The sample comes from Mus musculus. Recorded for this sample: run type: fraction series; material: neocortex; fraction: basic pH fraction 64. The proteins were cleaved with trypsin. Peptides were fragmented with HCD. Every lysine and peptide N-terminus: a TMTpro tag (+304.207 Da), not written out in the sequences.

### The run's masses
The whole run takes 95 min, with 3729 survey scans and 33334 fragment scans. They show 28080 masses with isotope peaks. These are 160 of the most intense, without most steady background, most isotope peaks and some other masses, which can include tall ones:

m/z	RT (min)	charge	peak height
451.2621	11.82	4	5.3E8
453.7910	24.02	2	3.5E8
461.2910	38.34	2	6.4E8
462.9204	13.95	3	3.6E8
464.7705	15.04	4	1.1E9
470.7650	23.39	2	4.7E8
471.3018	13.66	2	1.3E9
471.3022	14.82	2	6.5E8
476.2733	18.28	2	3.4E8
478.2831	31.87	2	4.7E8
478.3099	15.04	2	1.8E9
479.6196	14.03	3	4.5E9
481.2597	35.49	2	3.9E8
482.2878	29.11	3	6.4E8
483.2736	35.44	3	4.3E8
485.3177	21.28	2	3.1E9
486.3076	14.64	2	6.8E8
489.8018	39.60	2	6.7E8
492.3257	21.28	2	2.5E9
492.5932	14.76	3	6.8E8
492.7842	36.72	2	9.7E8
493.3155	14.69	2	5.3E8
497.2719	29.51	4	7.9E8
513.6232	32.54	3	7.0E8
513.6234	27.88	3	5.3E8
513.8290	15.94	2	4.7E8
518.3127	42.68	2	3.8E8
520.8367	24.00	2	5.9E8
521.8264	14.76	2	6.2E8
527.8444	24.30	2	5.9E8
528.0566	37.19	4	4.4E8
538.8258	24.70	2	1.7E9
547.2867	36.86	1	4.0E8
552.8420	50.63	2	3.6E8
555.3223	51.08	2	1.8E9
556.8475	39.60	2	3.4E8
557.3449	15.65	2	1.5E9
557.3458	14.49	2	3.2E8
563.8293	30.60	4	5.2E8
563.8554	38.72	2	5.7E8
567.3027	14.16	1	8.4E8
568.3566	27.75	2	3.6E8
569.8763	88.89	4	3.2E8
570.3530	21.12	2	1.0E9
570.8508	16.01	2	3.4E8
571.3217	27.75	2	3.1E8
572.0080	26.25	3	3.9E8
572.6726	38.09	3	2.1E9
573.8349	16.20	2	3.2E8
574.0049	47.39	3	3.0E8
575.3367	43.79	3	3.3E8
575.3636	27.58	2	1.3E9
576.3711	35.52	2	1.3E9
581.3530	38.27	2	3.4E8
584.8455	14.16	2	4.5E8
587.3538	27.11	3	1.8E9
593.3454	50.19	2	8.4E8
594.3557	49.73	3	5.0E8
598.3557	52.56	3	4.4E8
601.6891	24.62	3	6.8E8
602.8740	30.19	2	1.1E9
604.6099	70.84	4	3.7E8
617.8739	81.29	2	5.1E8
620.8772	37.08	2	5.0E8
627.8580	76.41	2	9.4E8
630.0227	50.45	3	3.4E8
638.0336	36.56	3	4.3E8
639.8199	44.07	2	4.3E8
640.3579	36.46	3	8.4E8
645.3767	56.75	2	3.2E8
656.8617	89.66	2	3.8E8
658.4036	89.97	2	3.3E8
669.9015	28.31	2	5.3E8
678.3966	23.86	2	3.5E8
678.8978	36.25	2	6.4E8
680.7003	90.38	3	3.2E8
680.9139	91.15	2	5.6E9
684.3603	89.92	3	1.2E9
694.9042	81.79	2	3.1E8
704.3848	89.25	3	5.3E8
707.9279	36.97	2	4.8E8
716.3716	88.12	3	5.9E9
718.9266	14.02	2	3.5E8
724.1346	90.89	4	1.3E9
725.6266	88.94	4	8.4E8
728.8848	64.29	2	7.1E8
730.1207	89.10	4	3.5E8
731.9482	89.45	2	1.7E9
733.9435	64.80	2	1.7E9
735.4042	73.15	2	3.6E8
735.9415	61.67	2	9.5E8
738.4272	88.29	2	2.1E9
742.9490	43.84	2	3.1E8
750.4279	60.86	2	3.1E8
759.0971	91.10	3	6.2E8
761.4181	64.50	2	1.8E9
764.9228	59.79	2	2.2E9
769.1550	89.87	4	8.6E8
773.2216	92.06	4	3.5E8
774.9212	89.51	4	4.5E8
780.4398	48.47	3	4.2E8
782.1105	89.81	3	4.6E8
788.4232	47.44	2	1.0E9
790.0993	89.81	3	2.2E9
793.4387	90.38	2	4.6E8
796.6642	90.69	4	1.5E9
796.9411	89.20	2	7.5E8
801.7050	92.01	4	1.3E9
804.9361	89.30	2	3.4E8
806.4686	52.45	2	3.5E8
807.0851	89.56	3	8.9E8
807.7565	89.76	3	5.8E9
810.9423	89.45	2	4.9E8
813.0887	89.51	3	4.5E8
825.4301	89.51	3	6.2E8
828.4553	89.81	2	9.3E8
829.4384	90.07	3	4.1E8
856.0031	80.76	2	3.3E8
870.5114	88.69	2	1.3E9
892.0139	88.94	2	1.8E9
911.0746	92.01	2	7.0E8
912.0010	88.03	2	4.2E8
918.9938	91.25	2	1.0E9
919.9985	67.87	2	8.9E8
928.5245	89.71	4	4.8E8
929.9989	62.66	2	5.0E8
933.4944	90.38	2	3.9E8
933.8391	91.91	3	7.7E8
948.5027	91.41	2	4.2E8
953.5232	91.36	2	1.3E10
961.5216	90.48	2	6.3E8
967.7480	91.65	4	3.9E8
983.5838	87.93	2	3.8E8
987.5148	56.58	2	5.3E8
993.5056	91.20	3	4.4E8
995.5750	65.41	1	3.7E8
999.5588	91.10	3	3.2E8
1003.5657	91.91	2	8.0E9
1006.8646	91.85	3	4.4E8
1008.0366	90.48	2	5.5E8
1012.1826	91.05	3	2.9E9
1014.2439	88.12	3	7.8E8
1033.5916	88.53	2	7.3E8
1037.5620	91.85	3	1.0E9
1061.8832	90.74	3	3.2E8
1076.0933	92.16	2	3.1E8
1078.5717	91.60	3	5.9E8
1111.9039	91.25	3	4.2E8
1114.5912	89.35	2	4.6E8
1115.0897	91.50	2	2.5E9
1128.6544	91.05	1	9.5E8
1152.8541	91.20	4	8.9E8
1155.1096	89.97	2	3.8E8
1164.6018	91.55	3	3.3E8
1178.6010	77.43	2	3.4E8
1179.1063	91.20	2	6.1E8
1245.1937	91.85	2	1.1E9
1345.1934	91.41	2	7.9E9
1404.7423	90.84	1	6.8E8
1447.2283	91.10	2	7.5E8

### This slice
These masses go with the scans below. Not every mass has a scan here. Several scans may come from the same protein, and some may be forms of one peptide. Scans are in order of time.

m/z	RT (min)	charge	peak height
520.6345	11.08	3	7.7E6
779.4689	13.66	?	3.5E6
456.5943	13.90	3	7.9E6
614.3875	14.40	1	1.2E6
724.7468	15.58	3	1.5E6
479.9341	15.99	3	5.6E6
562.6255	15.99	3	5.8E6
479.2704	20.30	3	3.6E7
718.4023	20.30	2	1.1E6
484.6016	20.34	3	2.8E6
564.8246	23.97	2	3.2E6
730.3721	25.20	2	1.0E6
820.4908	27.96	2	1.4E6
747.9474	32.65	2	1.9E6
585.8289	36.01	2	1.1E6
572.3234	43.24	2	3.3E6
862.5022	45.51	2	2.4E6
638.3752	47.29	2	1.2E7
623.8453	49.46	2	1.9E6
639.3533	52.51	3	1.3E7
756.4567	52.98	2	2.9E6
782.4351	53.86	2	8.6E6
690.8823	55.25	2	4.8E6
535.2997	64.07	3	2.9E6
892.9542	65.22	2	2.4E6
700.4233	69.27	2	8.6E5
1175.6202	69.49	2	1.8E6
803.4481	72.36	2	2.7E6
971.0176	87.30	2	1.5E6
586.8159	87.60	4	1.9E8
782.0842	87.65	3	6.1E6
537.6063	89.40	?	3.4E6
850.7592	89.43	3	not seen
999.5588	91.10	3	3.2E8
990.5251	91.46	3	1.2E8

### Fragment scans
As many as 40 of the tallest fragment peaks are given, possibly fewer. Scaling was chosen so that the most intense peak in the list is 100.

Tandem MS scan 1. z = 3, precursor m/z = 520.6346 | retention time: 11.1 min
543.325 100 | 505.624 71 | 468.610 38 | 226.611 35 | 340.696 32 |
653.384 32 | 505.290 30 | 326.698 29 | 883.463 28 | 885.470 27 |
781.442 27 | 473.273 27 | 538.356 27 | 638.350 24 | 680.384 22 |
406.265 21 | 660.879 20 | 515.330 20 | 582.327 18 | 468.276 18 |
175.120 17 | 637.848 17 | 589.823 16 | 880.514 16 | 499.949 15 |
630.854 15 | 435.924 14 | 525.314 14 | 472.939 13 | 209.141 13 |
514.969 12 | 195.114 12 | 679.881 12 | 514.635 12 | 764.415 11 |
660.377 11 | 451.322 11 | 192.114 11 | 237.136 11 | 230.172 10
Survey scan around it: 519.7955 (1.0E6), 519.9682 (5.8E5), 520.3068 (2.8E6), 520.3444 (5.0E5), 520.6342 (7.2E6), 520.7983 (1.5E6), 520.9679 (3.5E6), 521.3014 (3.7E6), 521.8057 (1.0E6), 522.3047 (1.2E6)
Assigned peaks: {"543.33": "b2+", "340.70": "b3++", "653.38": "y3+", "781.44": "y4+", "538.36": "y2+", "680.38": "b3+", "406.27": "b1+", "515.33": "a2+", "880.51": "y5+", "525.31": "b2-H2O+", "514.97": "prec-H2O+++ 13C", "514.64": "prec-H2O+++", "764.42": "y4-NH3+", "451.32": "y1+"}
Matches:
1. THHVQDSK 0.99
Source protein: Metabotropic glutamate receptor 5 (Grm5, Q3UVX5)

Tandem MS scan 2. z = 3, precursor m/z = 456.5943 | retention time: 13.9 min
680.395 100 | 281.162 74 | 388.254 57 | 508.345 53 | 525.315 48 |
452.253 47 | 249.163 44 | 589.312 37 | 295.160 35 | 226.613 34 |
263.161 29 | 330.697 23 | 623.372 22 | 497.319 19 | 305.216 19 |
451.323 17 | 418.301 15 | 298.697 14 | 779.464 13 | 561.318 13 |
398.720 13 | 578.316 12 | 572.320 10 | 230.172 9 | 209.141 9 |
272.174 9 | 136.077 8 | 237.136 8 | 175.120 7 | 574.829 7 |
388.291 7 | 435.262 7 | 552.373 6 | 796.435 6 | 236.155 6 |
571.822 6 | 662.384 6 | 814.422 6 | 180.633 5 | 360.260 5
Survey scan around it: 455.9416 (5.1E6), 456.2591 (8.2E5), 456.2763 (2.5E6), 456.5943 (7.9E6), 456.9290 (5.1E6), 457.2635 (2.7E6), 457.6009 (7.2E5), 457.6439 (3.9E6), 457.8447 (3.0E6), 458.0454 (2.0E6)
Assigned peaks: {"680.40": "y4+", "508.35": "y2+", "525.32": "b2-CH4SO+", "452.25": "b1+", "589.31": "b2+", "295.16": "b2++", "623.37": "y3+", "305.22": "intact tag", "451.32": "y1+", "779.46": "y5+", "561.32": "a2+", "435.26": "prec-CH4SO+++", "796.44": "b5-CH4SO+", "662.38": "y4-H2O+"}
Matches:
1. M(ox)HVGDGK 0.99
Source protein: Metabotropic glutamate receptor 5 (Grm5, Q3UVX5) (or a close relative)

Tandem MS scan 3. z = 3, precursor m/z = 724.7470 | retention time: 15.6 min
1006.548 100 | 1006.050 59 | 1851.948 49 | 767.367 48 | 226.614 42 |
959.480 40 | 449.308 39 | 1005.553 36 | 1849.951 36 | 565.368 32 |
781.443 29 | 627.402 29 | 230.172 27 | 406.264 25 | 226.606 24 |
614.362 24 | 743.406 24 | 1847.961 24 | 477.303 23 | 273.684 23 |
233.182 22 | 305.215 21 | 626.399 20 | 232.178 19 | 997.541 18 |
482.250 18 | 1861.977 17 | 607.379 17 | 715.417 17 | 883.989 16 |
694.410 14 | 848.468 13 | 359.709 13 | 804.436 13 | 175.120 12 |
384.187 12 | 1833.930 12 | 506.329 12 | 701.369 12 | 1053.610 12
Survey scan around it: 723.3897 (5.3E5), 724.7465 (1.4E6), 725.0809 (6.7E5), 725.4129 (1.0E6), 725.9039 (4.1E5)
Assigned peaks: {"959.48": "b6+", "449.31": "a2+", "565.37": "y3+", "781.44": "y5+", "406.26": "b1+", "614.36": "b3+", "743.41": "b4+", "477.30": "b2+", "305.22": "intact tag", "607.38": "y6++", "715.42": "y8++", "883.99": "y11++", "694.41": "y4+", "848.47": "y10++", "804.44": "b9++"}
Matches:
1. TAHETDKSEGGK 0.99
Source protein: Chromobox protein homolog 1 (Cbx1, P83917)

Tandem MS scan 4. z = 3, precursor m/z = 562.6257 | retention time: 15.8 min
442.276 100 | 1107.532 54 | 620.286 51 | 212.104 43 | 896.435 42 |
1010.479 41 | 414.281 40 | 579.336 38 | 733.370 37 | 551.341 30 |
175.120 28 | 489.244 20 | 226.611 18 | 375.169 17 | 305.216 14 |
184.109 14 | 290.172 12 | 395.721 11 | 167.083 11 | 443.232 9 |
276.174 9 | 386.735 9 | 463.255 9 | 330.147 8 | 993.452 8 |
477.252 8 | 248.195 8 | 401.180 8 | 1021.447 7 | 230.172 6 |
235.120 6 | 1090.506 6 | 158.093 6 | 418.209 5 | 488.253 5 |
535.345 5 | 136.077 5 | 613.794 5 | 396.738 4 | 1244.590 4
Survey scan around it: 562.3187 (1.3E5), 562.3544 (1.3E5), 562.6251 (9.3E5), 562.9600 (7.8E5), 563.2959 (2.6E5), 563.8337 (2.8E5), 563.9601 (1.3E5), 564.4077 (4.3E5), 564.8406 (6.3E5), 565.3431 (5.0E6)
Assigned peaks: {"442.28": "b1+", "1107.53": "y9+", "620.29": "y5+", "212.10": "PN internal", "896.44": "y7+", "1010.48": "y8+", "414.28": "a1+", "579.34": "b2+", "733.37": "y6+", "551.34": "a2+", "175.12": "y1+", "489.24": "y4+", "375.17": "PNY internal", "305.22": "intact tag", "184.11": "PN-CO internal", "290.17": "b2++", "395.72": "b4++", "993.45": "y8-NH3+", "477.25": "b5++", "401.18": "y3-NH3+", "235.12": "HP internal", "1090.51": "y9-NH3+", "158.09": "y1-NH3+", "418.21": "y3+", "488.25": "PNYL internal", "136.08": "immonium Y", "613.79": "y10-H2O++", "1244.59": "y10+"}
Matches:
1. HHPNYLMANER 0.99
Source protein: Isoform 2 of Protein RUFY3 (Rufy3, Q9D394-2) (or a close relative)

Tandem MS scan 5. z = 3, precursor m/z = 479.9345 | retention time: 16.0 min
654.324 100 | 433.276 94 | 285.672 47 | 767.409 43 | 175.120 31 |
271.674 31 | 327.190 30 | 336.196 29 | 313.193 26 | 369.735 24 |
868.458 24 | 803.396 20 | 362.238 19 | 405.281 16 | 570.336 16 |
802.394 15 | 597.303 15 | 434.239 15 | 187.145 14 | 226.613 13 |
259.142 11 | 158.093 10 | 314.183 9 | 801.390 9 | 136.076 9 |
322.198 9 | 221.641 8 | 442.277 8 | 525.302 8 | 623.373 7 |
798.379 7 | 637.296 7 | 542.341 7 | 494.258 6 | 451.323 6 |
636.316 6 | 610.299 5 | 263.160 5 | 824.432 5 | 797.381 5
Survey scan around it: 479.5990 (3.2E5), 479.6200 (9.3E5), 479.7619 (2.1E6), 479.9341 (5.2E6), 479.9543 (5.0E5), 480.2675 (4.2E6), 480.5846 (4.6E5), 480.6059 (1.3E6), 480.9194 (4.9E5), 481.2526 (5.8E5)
Assigned peaks: {"654.32": "y6+", "433.28": "b2+", "285.67": "b3++", "767.41": "y7+", "175.12": "y1+", "327.19": "b4-H2O++", "336.20": "b4++", "868.46": "y8+", "362.24": "b1+", "405.28": "a2+", "570.34": "b3+", "597.30": "y5+", "434.24": "y4+", "259.14": "y2-NH3+", "158.09": "y1-NH3+", "136.08": "immonium Y", "637.30": "y6-NH3+", "542.34": "a3+", "494.26": "y9-H2O++", "636.32": "y6-H2O+"}
Matches:
1. GAHTIGYGTTR 0.99
Source protein: Leucine-rich repeat transmembrane protein FLRT1 (Flrt1, Q6RKD8)

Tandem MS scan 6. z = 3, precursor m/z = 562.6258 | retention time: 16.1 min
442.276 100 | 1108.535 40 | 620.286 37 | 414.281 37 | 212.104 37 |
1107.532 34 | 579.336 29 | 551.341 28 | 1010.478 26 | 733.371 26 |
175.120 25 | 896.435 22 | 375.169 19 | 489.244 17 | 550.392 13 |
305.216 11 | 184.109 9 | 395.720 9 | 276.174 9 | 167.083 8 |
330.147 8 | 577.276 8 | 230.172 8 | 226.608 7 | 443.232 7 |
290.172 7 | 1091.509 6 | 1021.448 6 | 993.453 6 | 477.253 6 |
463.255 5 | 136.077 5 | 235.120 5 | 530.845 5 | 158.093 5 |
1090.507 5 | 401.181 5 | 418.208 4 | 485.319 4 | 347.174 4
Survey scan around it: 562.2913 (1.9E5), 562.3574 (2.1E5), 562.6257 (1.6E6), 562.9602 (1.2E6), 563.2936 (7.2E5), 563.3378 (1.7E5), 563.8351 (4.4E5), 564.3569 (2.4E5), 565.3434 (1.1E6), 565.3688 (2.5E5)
Same precursor as scan 4 and at about the same time. The peaks in common include scan 4's y1+, y3+, y4+, y5+, y6+, y7+, y8+ and y9+.
Assigned peaks: {"442.28": "b1+", "1108.54": "y9+ 13C", "620.29": "y5+", "414.28": "a1+", "212.10": "PN internal", "1107.53": "y9+", "579.34": "b2+", "551.34": "a2+", "1010.48": "y8+", "733.37": "y6+", "175.12": "y1+", "896.44": "y7+", "375.17": "PNY internal", "489.24": "y4+", "305.22": "intact tag", "184.11": "PN-CO internal", "395.72": "b4++", "290.17": "b2++", "1091.51": "y9-NH3+ 13C", "993.45": "y8-NH3+", "477.25": "b5++", "136.08": "immonium Y", "235.12": "HP internal", "158.09": "y1-NH3+", "1090.51": "y9-NH3+", "401.18": "y3-NH3+", "418.21": "y3+"}
Matches:
1. HHPNYLMANER 0.99
Source protein: Isoform 2 of Protein RUFY3 (Rufy3, Q9D394-2) (or a close relative)

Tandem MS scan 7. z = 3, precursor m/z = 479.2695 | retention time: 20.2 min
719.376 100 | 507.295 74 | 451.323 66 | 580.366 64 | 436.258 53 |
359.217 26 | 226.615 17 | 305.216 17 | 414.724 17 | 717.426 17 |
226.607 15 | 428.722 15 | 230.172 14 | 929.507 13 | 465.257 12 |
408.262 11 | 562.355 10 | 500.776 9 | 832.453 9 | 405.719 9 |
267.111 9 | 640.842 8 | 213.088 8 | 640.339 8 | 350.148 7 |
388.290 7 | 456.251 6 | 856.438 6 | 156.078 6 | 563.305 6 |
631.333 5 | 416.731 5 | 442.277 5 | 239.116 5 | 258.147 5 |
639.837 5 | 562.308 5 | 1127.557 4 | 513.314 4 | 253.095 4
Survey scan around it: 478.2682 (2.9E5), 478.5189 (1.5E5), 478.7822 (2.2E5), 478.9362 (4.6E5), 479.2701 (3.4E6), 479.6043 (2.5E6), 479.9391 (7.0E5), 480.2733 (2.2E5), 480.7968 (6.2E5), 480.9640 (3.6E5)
Assigned peaks: {"719.38": "b4+", "507.30": "b2+", "451.32": "y1+", "580.37": "y2+", "436.26": "b1+", "359.22": "y3++", "305.22": "intact tag", "717.43": "y3+", "428.72": "b5++", "929.51": "y5+", "465.26": "y5++", "408.26": "a1+", "562.36": "y2-H2O+", "500.78": "y6++", "832.45": "y4+", "267.11": "HE internal", "213.09": "PD internal", "350.15": "PDH internal", "456.25": "y5-H2O++", "856.44": "b5+", "416.73": "y4++", "239.12": "HE-CO internal", "253.10": "DH internal"}
Matches:
1. MAPDHEK 0.99
Source protein: DnaJ homolog subfamily C member 7 (Dnajc7, Q9QYI3)

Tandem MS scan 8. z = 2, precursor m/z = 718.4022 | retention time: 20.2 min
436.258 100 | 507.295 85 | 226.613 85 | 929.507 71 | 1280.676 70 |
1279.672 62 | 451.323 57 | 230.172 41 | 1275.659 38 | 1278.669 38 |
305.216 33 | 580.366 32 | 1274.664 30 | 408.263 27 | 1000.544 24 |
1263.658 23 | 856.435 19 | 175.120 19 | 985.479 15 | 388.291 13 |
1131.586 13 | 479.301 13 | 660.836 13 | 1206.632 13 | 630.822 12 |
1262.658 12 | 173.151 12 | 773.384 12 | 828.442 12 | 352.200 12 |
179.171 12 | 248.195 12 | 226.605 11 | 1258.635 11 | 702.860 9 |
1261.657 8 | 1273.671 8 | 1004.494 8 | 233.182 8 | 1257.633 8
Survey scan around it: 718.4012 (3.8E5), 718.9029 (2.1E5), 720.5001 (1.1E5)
Same neutral mass as scan 7, in a different charge state and at about the same time. Recurring here: that scan's b1+, b2+, b5+, y1+, y2+ and y5+.
Assigned peaks: {"436.26": "b1+", "507.30": "b2+", "929.51": "y5+", "451.32": "y1+", "305.22": "intact tag", "580.37": "y2+", "408.26": "a1+", "1000.54": "y6+", "856.44": "b5+", "985.48": "b6+", "479.30": "a2+", "828.44": "a5+"}
Matches:
1. MAPDHEK 0.85
Source protein: DnaJ homolog subfamily C member 7 (Dnajc7, Q9QYI3)

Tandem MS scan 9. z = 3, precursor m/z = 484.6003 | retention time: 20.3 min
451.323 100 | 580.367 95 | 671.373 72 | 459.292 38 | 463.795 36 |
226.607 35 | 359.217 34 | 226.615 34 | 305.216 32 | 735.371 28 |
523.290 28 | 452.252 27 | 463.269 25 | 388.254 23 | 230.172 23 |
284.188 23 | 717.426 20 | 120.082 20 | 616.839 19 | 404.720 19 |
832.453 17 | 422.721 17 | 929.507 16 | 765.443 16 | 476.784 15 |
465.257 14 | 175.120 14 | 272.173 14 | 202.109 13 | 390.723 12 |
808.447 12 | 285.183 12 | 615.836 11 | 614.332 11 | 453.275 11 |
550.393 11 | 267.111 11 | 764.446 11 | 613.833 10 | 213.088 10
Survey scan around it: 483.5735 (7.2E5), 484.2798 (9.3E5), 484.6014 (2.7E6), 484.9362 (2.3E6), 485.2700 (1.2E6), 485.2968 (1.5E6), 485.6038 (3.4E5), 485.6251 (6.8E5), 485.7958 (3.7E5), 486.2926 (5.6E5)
Compared with scan 8, this peptide measures about 15.99 Da heavier. Shared peaks include that scan's y1+, y2+ and y5+. Moved by the same mass: that scan's b1+ to 452.25, b2+ to 523.29.
Assigned peaks: {"451.32": "y1+", "580.37": "y2+", "671.37": "b4-CH4SO+", "459.29": "b2-CH4SO+", "359.22": "y3++", "305.22": "intact tag", "735.37": "b4+", "523.29": "b2+", "452.25": "b1+", "463.27": "prec-CH4SO+++", "717.43": "y3+", "832.45": "y4+", "929.51": "y5+", "465.26": "y5++"}
Matches:
1. M(ox)APDHEK 0.99
Source protein: DnaJ homolog subfamily C member 7 (Dnajc7, Q9QYI3)

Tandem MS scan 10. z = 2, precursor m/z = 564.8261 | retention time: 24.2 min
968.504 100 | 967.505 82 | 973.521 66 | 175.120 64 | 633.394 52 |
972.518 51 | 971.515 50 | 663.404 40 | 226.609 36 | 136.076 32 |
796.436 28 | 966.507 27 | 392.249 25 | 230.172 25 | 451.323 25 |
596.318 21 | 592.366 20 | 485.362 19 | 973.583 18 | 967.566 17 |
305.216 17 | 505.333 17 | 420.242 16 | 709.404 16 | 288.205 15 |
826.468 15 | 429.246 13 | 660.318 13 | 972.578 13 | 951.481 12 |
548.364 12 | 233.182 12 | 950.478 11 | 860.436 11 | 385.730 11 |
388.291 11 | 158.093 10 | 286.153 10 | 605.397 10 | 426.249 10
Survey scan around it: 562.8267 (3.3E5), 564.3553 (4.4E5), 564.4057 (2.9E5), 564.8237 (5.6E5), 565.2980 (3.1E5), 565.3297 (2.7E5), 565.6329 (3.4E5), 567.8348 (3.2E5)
Assigned peaks: {"175.12": "y1+", "663.40": "b4+", "136.08": "immonium Y", "392.25": "b1+", "592.37": "b3+", "305.22": "intact tag", "826.47": "b5+", "158.09": "y1-NH3+", "286.15": "y2-NH3+"}
Matches:
1. SSLAYQR 0.98
Source protein: Pre-mRNA-splicing factor CWC22 homolog (Cwc22, Q8C5N3)

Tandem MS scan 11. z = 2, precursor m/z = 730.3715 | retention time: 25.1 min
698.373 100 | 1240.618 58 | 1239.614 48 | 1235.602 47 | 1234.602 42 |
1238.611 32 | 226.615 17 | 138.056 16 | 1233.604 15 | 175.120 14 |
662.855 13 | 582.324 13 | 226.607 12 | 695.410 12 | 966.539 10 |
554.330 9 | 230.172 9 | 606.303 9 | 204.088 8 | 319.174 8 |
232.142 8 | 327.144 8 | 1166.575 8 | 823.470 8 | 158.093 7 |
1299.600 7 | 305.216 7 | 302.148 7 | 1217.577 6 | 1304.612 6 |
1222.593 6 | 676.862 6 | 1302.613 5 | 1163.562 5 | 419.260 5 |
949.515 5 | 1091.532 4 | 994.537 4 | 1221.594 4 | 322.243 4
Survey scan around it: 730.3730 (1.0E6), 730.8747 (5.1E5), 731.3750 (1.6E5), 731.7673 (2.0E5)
Assigned peaks: {"698.37": "prec-CH4SO++", "175.12": "y1+", "582.32": "b3+", "695.41": "b4+", "966.54": "a7+", "554.33": "a3+", "319.17": "y3+", "232.14": "y2+", "823.47": "b5+", "158.09": "y1-NH3+", "305.22": "intact tag", "302.15": "y3-NH3+", "419.26": "b2+", "994.54": "b7+"}
Matches:
1. GGYLQGNM(ox)SGR 0.99
Source protein: Cystine/glutamate transporter (Slc7a11, Q9WTR6)

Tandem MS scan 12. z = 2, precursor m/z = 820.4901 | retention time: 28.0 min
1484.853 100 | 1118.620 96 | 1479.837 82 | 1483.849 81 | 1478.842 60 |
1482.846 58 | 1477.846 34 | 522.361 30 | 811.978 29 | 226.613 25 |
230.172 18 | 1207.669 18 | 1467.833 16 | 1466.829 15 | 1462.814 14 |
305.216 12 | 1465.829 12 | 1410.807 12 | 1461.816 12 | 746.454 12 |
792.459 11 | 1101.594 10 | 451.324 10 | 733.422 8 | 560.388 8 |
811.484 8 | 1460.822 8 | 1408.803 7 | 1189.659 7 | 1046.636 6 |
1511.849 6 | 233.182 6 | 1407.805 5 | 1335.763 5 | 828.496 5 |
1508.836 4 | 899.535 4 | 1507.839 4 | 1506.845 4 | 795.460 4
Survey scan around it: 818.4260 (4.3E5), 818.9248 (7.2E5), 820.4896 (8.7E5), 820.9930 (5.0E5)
Assigned peaks: {"1118.62": "b8+", "522.36": "y2+", "811.98": "prec-NH3++", "305.22": "intact tag", "746.45": "b4+", "1101.59": "b8-NH3+", "451.32": "y1+", "560.39": "b2+", "811.48": "prec-H2O++", "1189.66": "b9+", "828.50": "b5-NH3+", "899.54": "b6-NH3+", "795.46": "y5+"}
Matches:
1. VRGEVASDAK 0.99
Source protein: Galectin-1 (Lgals1, P16045)

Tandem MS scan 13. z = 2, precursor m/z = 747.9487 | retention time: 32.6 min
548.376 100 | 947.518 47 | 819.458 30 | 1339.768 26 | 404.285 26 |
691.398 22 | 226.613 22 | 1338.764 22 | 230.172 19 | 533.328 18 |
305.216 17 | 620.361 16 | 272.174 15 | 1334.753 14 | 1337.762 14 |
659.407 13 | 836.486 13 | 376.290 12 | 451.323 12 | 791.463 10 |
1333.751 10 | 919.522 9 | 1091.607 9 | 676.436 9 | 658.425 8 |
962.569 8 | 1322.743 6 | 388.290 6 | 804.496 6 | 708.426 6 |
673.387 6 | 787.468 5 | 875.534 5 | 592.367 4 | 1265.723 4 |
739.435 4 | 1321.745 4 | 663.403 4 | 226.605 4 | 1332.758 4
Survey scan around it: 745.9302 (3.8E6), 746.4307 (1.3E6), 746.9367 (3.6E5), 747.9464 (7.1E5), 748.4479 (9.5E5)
Assigned peaks: {"548.38": "y2+", "947.52": "b6+", "819.46": "b5+", "404.29": "b1+", "691.40": "b4+", "533.33": "b2+", "305.22": "intact tag", "620.36": "b3+", "659.41": "y3-NH3+", "376.29": "a1+", "451.32": "y1+", "791.46": "a5+", "919.52": "a6+", "1091.61": "y7+", "676.44": "y3+", "658.43": "y3-H2O+", "962.57": "y6+", "804.50": "y4+", "673.39": "b4-H2O+", "787.47": "y4-NH3+", "875.53": "y5+", "592.37": "a3+", "739.44": "prec-NH3++", "663.40": "a4+"}
Matches:
1. VESAQQPK 0.99
Source protein: Tau-tubulin kinase 1 (Ttbk1, Q6PCN3) (or a close relative)

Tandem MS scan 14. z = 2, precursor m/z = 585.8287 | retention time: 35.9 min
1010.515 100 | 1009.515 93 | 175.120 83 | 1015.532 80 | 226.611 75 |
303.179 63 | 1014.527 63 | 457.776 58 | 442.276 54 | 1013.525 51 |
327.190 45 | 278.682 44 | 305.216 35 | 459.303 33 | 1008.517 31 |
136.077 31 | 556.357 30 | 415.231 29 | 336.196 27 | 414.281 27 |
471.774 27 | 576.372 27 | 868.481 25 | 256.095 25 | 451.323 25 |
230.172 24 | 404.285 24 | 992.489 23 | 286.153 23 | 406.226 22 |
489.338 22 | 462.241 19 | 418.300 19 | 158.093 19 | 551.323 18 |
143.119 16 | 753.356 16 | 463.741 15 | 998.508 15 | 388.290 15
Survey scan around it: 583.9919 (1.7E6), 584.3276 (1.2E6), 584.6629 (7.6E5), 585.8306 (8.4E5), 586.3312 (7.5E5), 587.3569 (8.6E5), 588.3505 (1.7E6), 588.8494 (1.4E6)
Assigned peaks: {"175.12": "y1+", "303.18": "y2+", "305.22": "intact tag", "136.08": "immonium Y", "576.37": "b3+", "868.48": "b5+", "286.15": "y2-NH3+", "489.34": "b2+", "418.30": "b1+", "158.09": "y1-NH3+", "753.36": "y6+"}
Matches:
1. LASYEQR 0.98
Source protein: Transmembrane protein 196 (Tmem196, D3YWQ9)

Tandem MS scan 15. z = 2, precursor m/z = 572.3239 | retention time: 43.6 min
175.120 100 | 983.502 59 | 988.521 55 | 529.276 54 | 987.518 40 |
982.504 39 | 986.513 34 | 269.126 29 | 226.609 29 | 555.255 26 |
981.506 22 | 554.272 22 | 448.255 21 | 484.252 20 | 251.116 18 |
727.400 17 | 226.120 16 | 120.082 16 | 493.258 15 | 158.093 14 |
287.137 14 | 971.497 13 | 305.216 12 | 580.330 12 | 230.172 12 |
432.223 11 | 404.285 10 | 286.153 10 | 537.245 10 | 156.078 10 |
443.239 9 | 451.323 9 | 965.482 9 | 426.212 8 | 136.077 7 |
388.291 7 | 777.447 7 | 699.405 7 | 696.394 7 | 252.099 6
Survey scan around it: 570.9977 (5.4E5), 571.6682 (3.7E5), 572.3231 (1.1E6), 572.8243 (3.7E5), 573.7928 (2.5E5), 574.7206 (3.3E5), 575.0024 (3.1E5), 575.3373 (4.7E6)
Assigned peaks: {"175.12": "y1+", "727.40": "b4+", "120.08": "immonium F", "158.09": "y1-NH3+", "287.14": "y2-NH3+", "305.22": "intact tag", "580.33": "b3+", "286.15": "y2-H2O+", "699.41": "a4+"}
Matches:
1. SSTFLER 0.95
Source protein: Electrogenic sodium bicarbonate cotransporter 1 (Slc4a4, O88343)

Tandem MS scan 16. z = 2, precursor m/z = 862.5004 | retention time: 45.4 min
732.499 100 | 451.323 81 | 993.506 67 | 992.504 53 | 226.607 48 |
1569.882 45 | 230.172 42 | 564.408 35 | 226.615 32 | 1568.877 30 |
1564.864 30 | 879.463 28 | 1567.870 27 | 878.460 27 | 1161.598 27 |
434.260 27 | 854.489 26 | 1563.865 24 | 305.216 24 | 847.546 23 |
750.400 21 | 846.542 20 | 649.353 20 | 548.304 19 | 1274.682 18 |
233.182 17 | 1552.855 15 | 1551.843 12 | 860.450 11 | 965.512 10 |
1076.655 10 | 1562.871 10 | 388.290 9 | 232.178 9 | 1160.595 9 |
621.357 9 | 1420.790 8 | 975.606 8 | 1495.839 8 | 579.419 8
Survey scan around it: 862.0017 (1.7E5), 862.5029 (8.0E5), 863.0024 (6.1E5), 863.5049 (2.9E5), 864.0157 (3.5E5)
Assigned peaks: {"732.50": "y4+", "451.32": "y1+", "992.50": "b6+", "564.41": "y2+", "879.46": "b5+ 13C", "878.46": "b5+", "434.26": "b1+", "305.22": "intact tag", "750.40": "b4+", "846.54": "y5+", "649.35": "b3+", "548.30": "b2+", "860.45": "b5-H2O+", "1160.60": "b8+", "621.36": "a3+"}
Matches:
1. ENTTQNPALK 0.99
Source protein: FAD synthase (Flad1, Q8R123)

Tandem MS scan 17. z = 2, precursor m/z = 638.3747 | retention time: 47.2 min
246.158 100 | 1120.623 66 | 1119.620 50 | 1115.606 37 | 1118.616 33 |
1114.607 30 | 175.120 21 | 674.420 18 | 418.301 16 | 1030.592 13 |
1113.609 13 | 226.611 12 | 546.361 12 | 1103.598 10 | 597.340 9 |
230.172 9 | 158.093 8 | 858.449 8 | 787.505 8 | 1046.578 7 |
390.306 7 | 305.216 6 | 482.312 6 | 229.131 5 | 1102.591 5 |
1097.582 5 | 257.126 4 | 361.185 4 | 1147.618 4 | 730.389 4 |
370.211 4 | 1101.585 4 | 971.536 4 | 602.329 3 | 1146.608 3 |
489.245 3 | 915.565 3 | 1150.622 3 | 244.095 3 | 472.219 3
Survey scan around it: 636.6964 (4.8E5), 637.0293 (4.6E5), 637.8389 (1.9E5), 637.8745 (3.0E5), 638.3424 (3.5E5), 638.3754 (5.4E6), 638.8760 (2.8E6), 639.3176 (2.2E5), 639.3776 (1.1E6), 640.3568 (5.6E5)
Assigned peaks: {"246.16": "y2+", "175.12": "y1+", "674.42": "b3+", "418.30": "b1+", "1030.59": "b6+", "546.36": "b2+", "158.09": "y1-NH3+", "858.45": "y7+", "787.51": "b4+", "390.31": "a1+", "305.22": "intact tag", "229.13": "y2-NH3+", "257.13": "QQ internal", "361.19": "y3+", "730.39": "y6+", "370.21": "QQI internal", "602.33": "y5+", "489.25": "y4+", "915.57": "b5+", "244.10": "QD internal", "472.22": "y4-NH3+"}
Matches:
1. LQQIQDAR 0.99
Source protein: Protein rogdi homolog (Rogdi, Q3TDK6)

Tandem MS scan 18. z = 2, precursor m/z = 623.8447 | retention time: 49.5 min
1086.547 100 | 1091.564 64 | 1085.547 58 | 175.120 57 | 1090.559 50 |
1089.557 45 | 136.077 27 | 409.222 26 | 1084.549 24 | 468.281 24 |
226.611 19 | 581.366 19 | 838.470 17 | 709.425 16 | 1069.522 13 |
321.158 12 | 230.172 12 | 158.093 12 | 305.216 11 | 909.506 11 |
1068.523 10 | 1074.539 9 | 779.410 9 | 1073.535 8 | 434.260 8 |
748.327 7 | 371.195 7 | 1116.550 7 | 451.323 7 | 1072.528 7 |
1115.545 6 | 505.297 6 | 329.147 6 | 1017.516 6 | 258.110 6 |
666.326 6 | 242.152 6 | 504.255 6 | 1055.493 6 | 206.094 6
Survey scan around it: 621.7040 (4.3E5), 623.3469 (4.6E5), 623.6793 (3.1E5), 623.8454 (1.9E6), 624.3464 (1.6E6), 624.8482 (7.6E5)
Assigned peaks: {"175.12": "y1+", "136.08": "immonium Y", "409.22": "y3+", "468.28": "b1+", "581.37": "b2+", "838.47": "b4+", "709.43": "b3+", "321.16": "y2-NH3+", "158.09": "y1-NH3+", "305.22": "intact tag", "909.51": "b5+", "779.41": "y6+", "371.20": "IQE internal", "329.15": "QEA internal", "666.33": "y5+"}
Matches:
1. YIQEAYR 0.99
Source protein: Unc-13 homolog B (Unc13b, A0A140LHX5)

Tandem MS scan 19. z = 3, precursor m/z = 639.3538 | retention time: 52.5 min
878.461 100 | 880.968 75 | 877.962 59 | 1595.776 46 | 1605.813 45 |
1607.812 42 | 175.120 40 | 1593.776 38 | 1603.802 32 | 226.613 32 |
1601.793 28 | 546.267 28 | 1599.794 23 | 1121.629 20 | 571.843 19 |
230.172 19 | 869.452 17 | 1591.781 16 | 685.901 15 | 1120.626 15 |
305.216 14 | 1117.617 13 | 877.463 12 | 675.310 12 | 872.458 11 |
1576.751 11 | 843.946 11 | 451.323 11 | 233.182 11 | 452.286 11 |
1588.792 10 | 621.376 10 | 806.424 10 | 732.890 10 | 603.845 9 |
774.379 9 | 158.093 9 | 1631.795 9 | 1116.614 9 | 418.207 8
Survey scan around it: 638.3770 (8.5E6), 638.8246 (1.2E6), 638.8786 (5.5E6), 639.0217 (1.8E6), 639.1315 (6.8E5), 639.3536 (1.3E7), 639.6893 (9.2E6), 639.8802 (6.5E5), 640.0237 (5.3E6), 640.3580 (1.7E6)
Assigned peaks: {"175.12": "y1+", "546.27": "y5+", "571.84": "b4++", "685.90": "b6++", "305.22": "intact tag", "675.31": "y6+", "452.29": "b1+", "621.38": "b5++", "732.89": "y10++", "603.85": "y8++", "774.38": "y7+", "158.09": "y1-NH3+", "418.21": "y4+"}
Matches:
1. FEEKVEQGGER 0.99
Source protein: Electrogenic sodium bicarbonate cotransporter 1 (Slc4a4, O88343)

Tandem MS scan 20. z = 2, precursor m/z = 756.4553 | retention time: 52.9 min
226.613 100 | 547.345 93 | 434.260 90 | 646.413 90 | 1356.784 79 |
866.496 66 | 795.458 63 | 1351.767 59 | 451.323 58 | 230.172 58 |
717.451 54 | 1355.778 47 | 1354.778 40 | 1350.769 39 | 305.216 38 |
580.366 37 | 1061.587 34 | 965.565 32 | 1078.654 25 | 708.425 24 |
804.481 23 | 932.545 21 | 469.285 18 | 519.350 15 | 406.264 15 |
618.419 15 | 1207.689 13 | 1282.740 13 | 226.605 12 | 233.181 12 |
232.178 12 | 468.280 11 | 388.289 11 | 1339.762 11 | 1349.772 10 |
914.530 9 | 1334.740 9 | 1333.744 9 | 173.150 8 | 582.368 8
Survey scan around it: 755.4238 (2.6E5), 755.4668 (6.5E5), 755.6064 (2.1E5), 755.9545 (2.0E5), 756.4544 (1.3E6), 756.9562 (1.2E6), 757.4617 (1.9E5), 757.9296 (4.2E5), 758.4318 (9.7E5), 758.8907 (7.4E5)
Assigned peaks: {"547.35": "b2+", "434.26": "b1+", "646.41": "b3+", "866.50": "y5+", "795.46": "y4+", "451.32": "y1+", "717.45": "b4+", "305.22": "intact tag", "580.37": "y2+", "1061.59": "b7+", "965.57": "y6+", "1078.65": "y7+", "708.43": "y3+", "804.48": "b5+", "932.55": "b6+", "519.35": "a2+", "406.26": "a1+", "618.42": "a3+", "914.53": "b6-H2O+"}
Matches:
1. ELVASQEK 0.99
Source protein: Neuron navigator 3 (Nav3, Q80TN7)

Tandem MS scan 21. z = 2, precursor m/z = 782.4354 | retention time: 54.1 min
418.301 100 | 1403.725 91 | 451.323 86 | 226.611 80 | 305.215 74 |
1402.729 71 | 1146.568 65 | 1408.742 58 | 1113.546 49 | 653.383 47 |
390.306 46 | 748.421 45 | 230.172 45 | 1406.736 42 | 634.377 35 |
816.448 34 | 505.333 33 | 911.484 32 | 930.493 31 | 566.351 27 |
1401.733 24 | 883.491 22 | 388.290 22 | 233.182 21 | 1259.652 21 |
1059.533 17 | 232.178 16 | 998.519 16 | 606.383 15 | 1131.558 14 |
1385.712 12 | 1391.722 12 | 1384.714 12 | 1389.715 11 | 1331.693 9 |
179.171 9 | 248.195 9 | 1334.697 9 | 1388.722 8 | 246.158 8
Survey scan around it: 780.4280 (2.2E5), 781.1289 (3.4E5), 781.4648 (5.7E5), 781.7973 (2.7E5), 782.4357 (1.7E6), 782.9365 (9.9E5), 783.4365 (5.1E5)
Assigned peaks: {"418.30": "b1+", "451.32": "y1+", "305.22": "intact tag", "1146.57": "y7+", "1113.55": "b7+", "653.38": "y3+", "390.31": "a1+", "748.42": "b4+", "634.38": "b3+", "816.45": "y4+", "505.33": "b2+", "911.48": "b5+", "930.49": "y5+", "566.35": "y2+", "883.49": "a5+", "1059.53": "y6+", "998.52": "b6+", "606.38": "a3+"}
Matches:
1. ISENYSDK 0.99
Source protein: Electrogenic sodium bicarbonate cotransporter 1 (Slc4a4, O88343)

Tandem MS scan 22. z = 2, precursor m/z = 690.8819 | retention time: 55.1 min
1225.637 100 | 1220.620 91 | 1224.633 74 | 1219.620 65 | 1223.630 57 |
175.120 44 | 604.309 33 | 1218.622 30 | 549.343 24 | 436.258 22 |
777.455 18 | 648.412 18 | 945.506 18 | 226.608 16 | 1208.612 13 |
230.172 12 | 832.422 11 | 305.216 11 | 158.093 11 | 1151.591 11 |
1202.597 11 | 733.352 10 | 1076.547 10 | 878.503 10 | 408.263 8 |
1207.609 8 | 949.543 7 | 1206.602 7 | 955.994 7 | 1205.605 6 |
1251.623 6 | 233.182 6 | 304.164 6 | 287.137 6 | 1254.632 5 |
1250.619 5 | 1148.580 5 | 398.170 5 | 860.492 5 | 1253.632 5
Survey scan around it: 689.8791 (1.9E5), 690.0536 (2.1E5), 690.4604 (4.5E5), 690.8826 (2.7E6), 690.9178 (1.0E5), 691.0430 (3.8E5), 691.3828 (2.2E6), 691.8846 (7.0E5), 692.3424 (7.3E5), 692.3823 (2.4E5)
Assigned peaks: {"175.12": "y1+", "604.31": "y5+", "549.34": "b2+", "436.26": "b1+", "777.46": "b4+", "648.41": "b3+", "945.51": "y8+", "832.42": "y7+", "305.22": "intact tag", "158.09": "y1-NH3+", "733.35": "y6+", "878.50": "b5+", "408.26": "a1+", "949.54": "b6+", "304.16": "y2+", "287.14": "y2-NH3+", "860.49": "b5-H2O+"}
Matches:
1. MLVETAQER 0.99
Source protein: Presenilin-1 (Psen1, P49769) (or a close relative)

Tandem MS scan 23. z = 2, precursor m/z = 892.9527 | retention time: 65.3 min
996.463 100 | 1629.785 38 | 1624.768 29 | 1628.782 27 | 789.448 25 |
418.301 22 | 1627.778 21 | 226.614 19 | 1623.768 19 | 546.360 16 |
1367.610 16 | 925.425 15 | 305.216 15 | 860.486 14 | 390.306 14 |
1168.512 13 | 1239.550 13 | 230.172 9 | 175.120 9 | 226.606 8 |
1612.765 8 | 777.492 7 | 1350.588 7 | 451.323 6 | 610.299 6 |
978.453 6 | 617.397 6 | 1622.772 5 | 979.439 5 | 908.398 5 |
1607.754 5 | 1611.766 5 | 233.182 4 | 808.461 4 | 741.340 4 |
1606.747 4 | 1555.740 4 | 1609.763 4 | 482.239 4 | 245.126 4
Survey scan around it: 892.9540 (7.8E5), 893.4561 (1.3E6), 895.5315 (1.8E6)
Assigned peaks: {"996.46": "y10+", "789.45": "b5+", "418.30": "b1+", "546.36": "b2+", "1367.61": "y14+", "925.43": "y9+", "305.22": "intact tag", "860.49": "b6+", "390.31": "a1+", "1168.51": "y12+", "1239.55": "y13+", "175.12": "y1+", "1350.59": "y14-NH3+", "610.30": "y6+", "978.45": "y10-H2O+", "617.40": "b3+", "979.44": "y10-NH3+", "908.40": "y9-NH3+", "741.34": "y7+", "482.24": "y4+", "245.13": "y2-NH3+"}
Matches:
1. LQAGDAPSMGAGYSR 0.99
Source protein: Neuron navigator 3 (Nav3, Q80TN7)

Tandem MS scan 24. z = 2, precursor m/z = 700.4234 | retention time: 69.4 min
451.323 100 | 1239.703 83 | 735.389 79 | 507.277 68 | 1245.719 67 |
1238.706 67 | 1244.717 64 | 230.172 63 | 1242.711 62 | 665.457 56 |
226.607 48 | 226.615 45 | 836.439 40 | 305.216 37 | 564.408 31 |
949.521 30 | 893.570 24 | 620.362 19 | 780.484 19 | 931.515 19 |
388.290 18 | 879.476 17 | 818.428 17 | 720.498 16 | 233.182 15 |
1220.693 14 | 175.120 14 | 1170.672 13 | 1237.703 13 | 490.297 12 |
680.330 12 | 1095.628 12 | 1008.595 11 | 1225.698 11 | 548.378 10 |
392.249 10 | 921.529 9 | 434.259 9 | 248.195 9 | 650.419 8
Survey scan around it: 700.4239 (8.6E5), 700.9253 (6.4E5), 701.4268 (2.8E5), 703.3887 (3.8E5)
Assigned peaks: {"451.32": "y1+", "735.39": "b4+", "507.28": "b2+", "665.46": "y3+", "836.44": "b5+", "305.22": "intact tag", "564.41": "y2+", "949.52": "b6+", "893.57": "y5+", "620.36": "b3+", "780.48": "y4+", "931.52": "b6-H2O+", "818.43": "b5-H2O+", "1008.60": "y6+", "392.25": "b1+", "921.53": "a6+"}
Matches:
1. SDLDTLK 0.99
Source protein: Triokinase/FMN cyclase (Tkfc, Q8VC30) (or a close relative)

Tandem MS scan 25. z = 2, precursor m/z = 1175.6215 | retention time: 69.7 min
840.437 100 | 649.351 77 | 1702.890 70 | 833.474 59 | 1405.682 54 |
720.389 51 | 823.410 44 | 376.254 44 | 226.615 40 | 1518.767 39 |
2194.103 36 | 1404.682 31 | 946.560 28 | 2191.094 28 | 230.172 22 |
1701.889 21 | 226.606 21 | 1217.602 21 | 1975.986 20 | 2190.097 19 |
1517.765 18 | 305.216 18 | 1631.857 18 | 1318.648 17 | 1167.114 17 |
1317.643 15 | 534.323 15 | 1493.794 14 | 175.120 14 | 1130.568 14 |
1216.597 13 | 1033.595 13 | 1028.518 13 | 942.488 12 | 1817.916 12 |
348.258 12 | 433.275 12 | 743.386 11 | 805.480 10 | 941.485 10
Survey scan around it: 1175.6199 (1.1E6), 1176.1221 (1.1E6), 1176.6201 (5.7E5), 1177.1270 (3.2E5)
Assigned peaks: {"840.44": "y7+", "649.35": "b4+", "833.47": "b6+", "720.39": "b5+", "823.41": "y7-NH3+", "376.25": "b1+", "1404.68": "y13+", "946.56": "b7+", "1701.89": "y16+", "1517.77": "y14+", "305.22": "intact tag", "1318.65": "y12+ 13C", "1167.11": "prec-NH3++", "1317.64": "y12+", "534.32": "b3+", "175.12": "y1+", "1216.60": "y11+", "1033.60": "b8+", "1028.52": "y9+", "348.26": "a1+", "433.28": "b2+", "743.39": "y6+", "805.48": "a6+", "941.49": "y8+"}
Matches:
1. AGTDALLSTSTSTPPQQNTR 0.99
Source protein: Tau-tubulin kinase 1 (Ttbk1, Q6PCN3)

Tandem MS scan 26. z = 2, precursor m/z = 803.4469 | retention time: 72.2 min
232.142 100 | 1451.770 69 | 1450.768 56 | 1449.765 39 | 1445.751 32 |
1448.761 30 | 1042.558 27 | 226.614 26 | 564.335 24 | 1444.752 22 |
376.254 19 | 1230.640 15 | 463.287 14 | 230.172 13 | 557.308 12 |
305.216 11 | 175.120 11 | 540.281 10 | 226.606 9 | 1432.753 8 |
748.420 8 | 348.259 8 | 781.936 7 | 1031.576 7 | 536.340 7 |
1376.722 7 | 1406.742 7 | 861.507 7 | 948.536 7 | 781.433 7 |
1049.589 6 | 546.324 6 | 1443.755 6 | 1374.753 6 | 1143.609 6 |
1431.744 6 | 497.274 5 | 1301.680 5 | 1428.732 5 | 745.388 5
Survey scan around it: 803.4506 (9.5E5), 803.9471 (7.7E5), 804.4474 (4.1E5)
Assigned peaks: {"232.14": "y2+", "1042.56": "y10+", "564.34": "b3+", "376.25": "b1+", "1230.64": "y12+", "463.29": "b2+", "557.31": "y5+", "305.22": "intact tag", "175.12": "y1+", "540.28": "y5-NH3+", "748.42": "b5+", "348.26": "a1+", "1031.58": "b8-H2O+", "536.34": "a3+", "861.51": "b6+", "948.54": "b7+", "1049.59": "b8+", "546.32": "b3-H2O+", "1374.75": "b11+", "1143.61": "y11+", "745.39": "y7+"}
Matches:
1. ASTPSLSTPLDGR 0.99
Source protein: Neuron navigator 3 (Nav3, Q80TN7)

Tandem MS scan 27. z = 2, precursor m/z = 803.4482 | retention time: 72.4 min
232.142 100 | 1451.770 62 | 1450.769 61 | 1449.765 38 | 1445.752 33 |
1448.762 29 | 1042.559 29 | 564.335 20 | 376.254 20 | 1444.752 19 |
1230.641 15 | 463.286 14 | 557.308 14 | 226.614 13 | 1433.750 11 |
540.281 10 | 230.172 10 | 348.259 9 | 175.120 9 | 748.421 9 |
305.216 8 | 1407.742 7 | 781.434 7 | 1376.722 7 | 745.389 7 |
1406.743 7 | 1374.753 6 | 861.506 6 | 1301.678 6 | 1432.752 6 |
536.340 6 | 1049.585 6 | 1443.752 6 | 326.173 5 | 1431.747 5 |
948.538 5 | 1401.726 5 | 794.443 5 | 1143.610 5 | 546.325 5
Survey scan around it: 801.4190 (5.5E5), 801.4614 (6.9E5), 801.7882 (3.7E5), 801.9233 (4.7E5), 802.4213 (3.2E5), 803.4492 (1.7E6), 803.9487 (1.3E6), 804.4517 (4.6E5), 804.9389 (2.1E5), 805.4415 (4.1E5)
The same precursor as scan 26 and at about the same time. Recurring here: that scan's b11+, y1+, y2+, y5+, y7+, y10+, y11+ and y12+.
Assigned peaks: {"232.14": "y2+", "1042.56": "y10+", "564.34": "b3+", "376.25": "b1+", "1230.64": "y12+", "463.29": "b2+", "557.31": "y5+", "540.28": "y5-NH3+", "348.26": "a1+", "175.12": "y1+", "748.42": "b5+", "305.22": "intact tag", "745.39": "y7+", "1374.75": "b11+", "861.51": "b6+", "536.34": "a3+", "1049.59": "b8+", "326.17": "PLD internal", "948.54": "b7+", "794.44": "prec-H2O++", "1143.61": "y11+", "546.33": "b3-H2O+"}
Matches:
1. ASTPSLSTPLDGR 0.99
Source protein: Neuron navigator 3 (Nav3, Q80TN7)

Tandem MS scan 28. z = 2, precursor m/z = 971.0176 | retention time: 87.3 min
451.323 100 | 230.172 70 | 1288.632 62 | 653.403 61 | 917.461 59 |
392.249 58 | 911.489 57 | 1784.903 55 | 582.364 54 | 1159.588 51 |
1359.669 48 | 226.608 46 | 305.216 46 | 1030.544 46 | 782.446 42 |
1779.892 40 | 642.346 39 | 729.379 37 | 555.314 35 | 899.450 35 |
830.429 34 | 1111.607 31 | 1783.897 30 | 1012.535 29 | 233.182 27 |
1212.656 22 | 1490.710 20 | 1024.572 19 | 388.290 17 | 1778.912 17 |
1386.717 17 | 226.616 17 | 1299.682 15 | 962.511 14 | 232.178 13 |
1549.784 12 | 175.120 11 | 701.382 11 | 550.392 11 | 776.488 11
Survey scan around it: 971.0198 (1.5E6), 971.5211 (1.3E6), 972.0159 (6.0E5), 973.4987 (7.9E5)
Assigned peaks: {"451.32": "y1+", "1288.63": "b9+", "653.40": "y3+", "917.46": "b6+", "392.25": "b1+", "911.49": "y5+", "582.36": "y2+", "1159.59": "b8+", "1359.67": "b10+", "305.22": "intact tag", "1030.54": "b7+", "782.45": "y4+", "642.35": "b3+", "729.38": "b4+", "555.31": "b2+", "899.45": "b6-H2O+", "830.43": "b5+", "1111.61": "y7+", "1012.54": "b7-H2O+", "1212.66": "y8+", "1490.71": "b11+", "1024.57": "y6+", "1386.72": "y10+", "1299.68": "y9+", "962.51": "prec-NH3++", "1549.78": "y11+", "701.38": "a4+"}
Matches:
1. SYSSTSIEEAMK 0.99
Source protein: RalBP1-associated Eps domain-containing protein 2 (Reps2, Q80XA6)

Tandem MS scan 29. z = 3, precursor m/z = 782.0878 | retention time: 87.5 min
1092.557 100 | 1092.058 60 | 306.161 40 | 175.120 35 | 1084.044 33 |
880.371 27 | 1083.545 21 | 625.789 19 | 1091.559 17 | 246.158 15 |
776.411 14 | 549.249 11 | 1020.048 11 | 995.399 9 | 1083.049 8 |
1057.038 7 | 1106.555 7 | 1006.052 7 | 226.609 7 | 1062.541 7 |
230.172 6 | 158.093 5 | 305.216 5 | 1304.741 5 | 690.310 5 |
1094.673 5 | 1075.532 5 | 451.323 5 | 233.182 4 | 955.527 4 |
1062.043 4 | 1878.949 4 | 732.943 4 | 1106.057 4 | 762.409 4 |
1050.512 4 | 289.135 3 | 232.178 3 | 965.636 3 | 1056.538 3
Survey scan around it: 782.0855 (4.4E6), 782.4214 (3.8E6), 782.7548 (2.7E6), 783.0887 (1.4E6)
Assigned peaks: {"306.16": "y2+", "175.12": "y1+", "880.37": "y7+", "625.79": "y10++", "776.41": "prec-NH3+++", "549.25": "y4+", "1020.05": "b12++", "995.40": "y8+", "158.09": "y1-NH3+", "305.22": "intact tag", "690.31": "y11++", "1094.67": "b4+", "955.53": "b11++", "732.94": "b7++", "289.14": "y2-NH3+", "965.64": "b3+"}
Matches:
1. KVEEVRDAMENEMR 0.99
Source protein: MICOS complex subunit Mic60 (Immt, Q8CAQ8)

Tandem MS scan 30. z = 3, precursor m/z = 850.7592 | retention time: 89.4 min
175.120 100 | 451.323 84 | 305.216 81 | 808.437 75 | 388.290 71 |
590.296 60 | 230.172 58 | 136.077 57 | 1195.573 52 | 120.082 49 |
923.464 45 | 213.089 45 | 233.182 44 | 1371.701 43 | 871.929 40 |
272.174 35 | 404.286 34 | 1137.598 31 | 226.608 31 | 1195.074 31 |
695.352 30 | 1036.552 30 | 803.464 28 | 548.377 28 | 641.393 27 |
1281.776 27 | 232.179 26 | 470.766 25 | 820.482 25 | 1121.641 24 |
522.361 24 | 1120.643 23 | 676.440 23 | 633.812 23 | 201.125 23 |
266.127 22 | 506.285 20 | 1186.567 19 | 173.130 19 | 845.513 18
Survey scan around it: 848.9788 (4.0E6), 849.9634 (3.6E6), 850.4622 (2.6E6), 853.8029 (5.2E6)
Assigned peaks: {"175.12": "y1+", "305.22": "intact tag", "808.44": "y7+", "590.30": "b7++", "136.08": "immonium Y", "120.08": "immonium F", "923.46": "y8+", "1371.70": "y12+", "871.93": "b12++", "1137.60": "y10+", "695.35": "y6+", "1036.55": "y9+", "633.81": "b8++"}
Matches:
1. RSQEQMDSFTLDINTAYAR 0.90
Source protein: MICOS complex subunit Mic60 (Immt, Q8CAQ8)

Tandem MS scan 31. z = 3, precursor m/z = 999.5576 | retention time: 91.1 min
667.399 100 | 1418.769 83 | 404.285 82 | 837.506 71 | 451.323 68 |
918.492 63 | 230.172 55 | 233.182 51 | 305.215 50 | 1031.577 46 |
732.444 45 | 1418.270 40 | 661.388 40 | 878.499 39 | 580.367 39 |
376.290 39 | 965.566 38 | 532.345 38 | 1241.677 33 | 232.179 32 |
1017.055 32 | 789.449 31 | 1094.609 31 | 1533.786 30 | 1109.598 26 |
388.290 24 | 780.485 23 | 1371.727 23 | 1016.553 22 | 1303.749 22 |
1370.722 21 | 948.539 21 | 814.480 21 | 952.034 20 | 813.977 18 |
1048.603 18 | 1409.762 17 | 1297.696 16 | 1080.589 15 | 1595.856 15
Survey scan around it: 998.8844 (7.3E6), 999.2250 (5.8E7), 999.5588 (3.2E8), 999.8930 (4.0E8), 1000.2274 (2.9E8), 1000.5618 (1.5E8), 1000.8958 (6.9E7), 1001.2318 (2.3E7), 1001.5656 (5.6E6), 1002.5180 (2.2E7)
Assigned peaks: {"667.40": "y3+", "404.29": "b1+", "837.51": "y5+", "451.32": "y1+", "918.49": "b5+", "305.22": "intact tag", "1031.58": "b6+", "732.44": "b7++", "661.39": "b3+", "878.50": "b9++", "580.37": "y2+", "376.29": "a1+", "965.57": "y6+", "532.35": "b2+", "1241.68": "y8+", "1017.06": "b11++ 13C", "789.45": "b4+", "1094.61": "y7+", "1533.79": "y10+", "780.49": "y4+", "1371.73": "y9+ 13C", "1016.55": "b11++", "1370.72": "y9+", "948.54": "y6-NH3+", "814.48": "b8++ 13C", "952.03": "b10++", "813.98": "b8++", "1080.59": "b12++"}
Matches:
1. VQEQELKYEFEQGLSEK 0.99
Source protein: MICOS complex subunit Mic60 (Immt, Q8CAQ8)

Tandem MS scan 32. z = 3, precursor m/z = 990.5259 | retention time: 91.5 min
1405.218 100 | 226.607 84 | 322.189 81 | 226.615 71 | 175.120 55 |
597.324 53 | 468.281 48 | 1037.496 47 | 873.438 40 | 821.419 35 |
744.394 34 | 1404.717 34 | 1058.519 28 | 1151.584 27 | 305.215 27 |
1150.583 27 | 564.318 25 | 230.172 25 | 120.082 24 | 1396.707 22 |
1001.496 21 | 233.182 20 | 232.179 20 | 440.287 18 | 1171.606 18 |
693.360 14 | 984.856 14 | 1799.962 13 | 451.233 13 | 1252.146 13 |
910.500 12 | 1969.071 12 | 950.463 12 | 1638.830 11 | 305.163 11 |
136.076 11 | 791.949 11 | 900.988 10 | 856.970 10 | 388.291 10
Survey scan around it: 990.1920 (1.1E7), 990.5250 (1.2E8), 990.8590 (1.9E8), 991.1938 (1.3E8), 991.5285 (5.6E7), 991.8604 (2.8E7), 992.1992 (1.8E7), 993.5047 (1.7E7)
Assigned peaks: {"322.19": "y2+", "175.12": "y1+", "597.32": "b2+", "468.28": "b1+", "1037.50": "y8+", "873.44": "b4+", "821.42": "y6+", "744.39": "b3+", "1058.52": "b6+", "1151.58": "y9+ 13C", "305.22": "intact tag", "1150.58": "y9+", "564.32": "y4+", "120.08": "immonium F", "1001.50": "b5+", "440.29": "a1+", "1171.61": "b7+", "693.36": "y5+", "984.86": "prec-NH3+++", "451.23": "y3+", "910.50": "b10++", "1969.07": "y14+", "950.46": "y7+", "305.16": "y2-NH3+", "136.08": "immonium Y", "791.95": "y10++"}
Matches:
1. YEFEQGLSEKLSEQELEFR 0.99
Source protein: MICOS complex subunit Mic60 (Immt, Q8CAQ8)

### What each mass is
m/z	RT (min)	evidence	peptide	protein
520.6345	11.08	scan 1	THHVQDSK	Grm5
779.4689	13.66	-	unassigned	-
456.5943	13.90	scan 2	M(ox)HVGDGK	Grm5 (or a close relative)
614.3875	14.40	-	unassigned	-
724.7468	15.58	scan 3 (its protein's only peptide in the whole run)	TAHETDKSEGGK	Cbx1 (rests on one peptide)
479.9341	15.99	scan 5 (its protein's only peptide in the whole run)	GAHTIGYGTTR	Flrt1 (rests on one peptide)
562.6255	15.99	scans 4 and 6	HHPNYLMANER	Rufy3 (or a close relative)
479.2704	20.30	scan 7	MAPDHEK	Dnajc7
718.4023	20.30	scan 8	MAPDHEK	Dnajc7
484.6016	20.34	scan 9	M(ox)APDHEK	Dnajc7
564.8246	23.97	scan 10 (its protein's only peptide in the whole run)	SSLAYQR	Cwc22 (rests on one peptide)
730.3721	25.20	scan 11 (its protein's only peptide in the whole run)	GGYLQGNM(ox)SGR	Slc7a11 (rests on one peptide)
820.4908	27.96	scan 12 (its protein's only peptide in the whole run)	VRGEVASDAK	Lgals1 (rests on one peptide)
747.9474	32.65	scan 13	VESAQQPK	Ttbk1 (or a close relative)
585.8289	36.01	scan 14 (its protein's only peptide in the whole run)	LASYEQR	Tmem196 (rests on one peptide)
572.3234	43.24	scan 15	SSTFLER	Slc4a4
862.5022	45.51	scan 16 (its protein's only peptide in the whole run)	ENTTQNPALK	Flad1 (rests on one peptide)
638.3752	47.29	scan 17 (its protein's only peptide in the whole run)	LQQIQDAR	Rogdi (rests on one peptide)
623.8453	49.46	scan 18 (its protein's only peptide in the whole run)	YIQEAYR	Unc13b (rests on one peptide)
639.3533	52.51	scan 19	FEEKVEQGGER	Slc4a4
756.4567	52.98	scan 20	ELVASQEK	Nav3
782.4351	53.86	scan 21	ISENYSDK	Slc4a4
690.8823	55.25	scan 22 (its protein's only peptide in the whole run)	MLVETAQER	Psen1 (or a close relative) (rests on one peptide)
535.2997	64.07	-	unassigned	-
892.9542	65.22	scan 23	LQAGDAPSMGAGYSR	Nav3
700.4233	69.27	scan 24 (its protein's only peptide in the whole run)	SDLDTLK	Tkfc (or a close relative) (rests on one peptide)
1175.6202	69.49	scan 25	AGTDALLSTSTSTPPQQNTR	Ttbk1
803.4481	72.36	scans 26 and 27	ASTPSLSTPLDGR	Nav3
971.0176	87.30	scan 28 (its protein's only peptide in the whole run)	SYSSTSIEEAMK	Reps2 (rests on one peptide)
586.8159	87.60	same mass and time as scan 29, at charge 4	KVEEVRDAMENEMR	Immt
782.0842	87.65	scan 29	KVEEVRDAMENEMR	Immt
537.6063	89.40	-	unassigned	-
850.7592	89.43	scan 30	RSQEQMDSFTLDINTAYAR	Immt
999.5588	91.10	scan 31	VQEQELKYEFEQGLSEK	Immt
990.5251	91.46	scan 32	YEFEQGLSEKLSEQELEFR	Immt

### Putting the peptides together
- Scans 1 and 2: 2 peptides of Metabotropic glutamate receptor 5 (Grm5, Q3UVX5). These scans cover residues 388-395 and 844-850 of its 1203 residues. 1 of the peptides could also come from a close relative.
- Scans 13 and 25: 2 peptides of Tau-tubulin kinase 1 (Ttbk1, Q6PCN3). These scans cover residues 64-71 and 313-332 of its 1308 residues. 1 of the peptides could also come from a close relative.
- Scans 15, 19 and 21: 3 peptides of Electrogenic sodium bicarbonate cotransporter 1 (Slc4a4, O88343). These scans cover residues 60-67, 134-144 and 1069-1075 of its 1079 residues.
- Scans 20, 23, 26 and 27: 3 peptides of Neuron navigator 3 (Nav3, Q80TN7). These scans cover residues 575-587, 752-766 and 1580-1587 of its 2359 residues.
- Scans 29, 30, 31 and 32: 4 peptides of MICOS complex subunit Mic60 (Immt, Q8CAQ8). These scans cover residues 466-479, 499-524 and 526-544 of its 757 residues.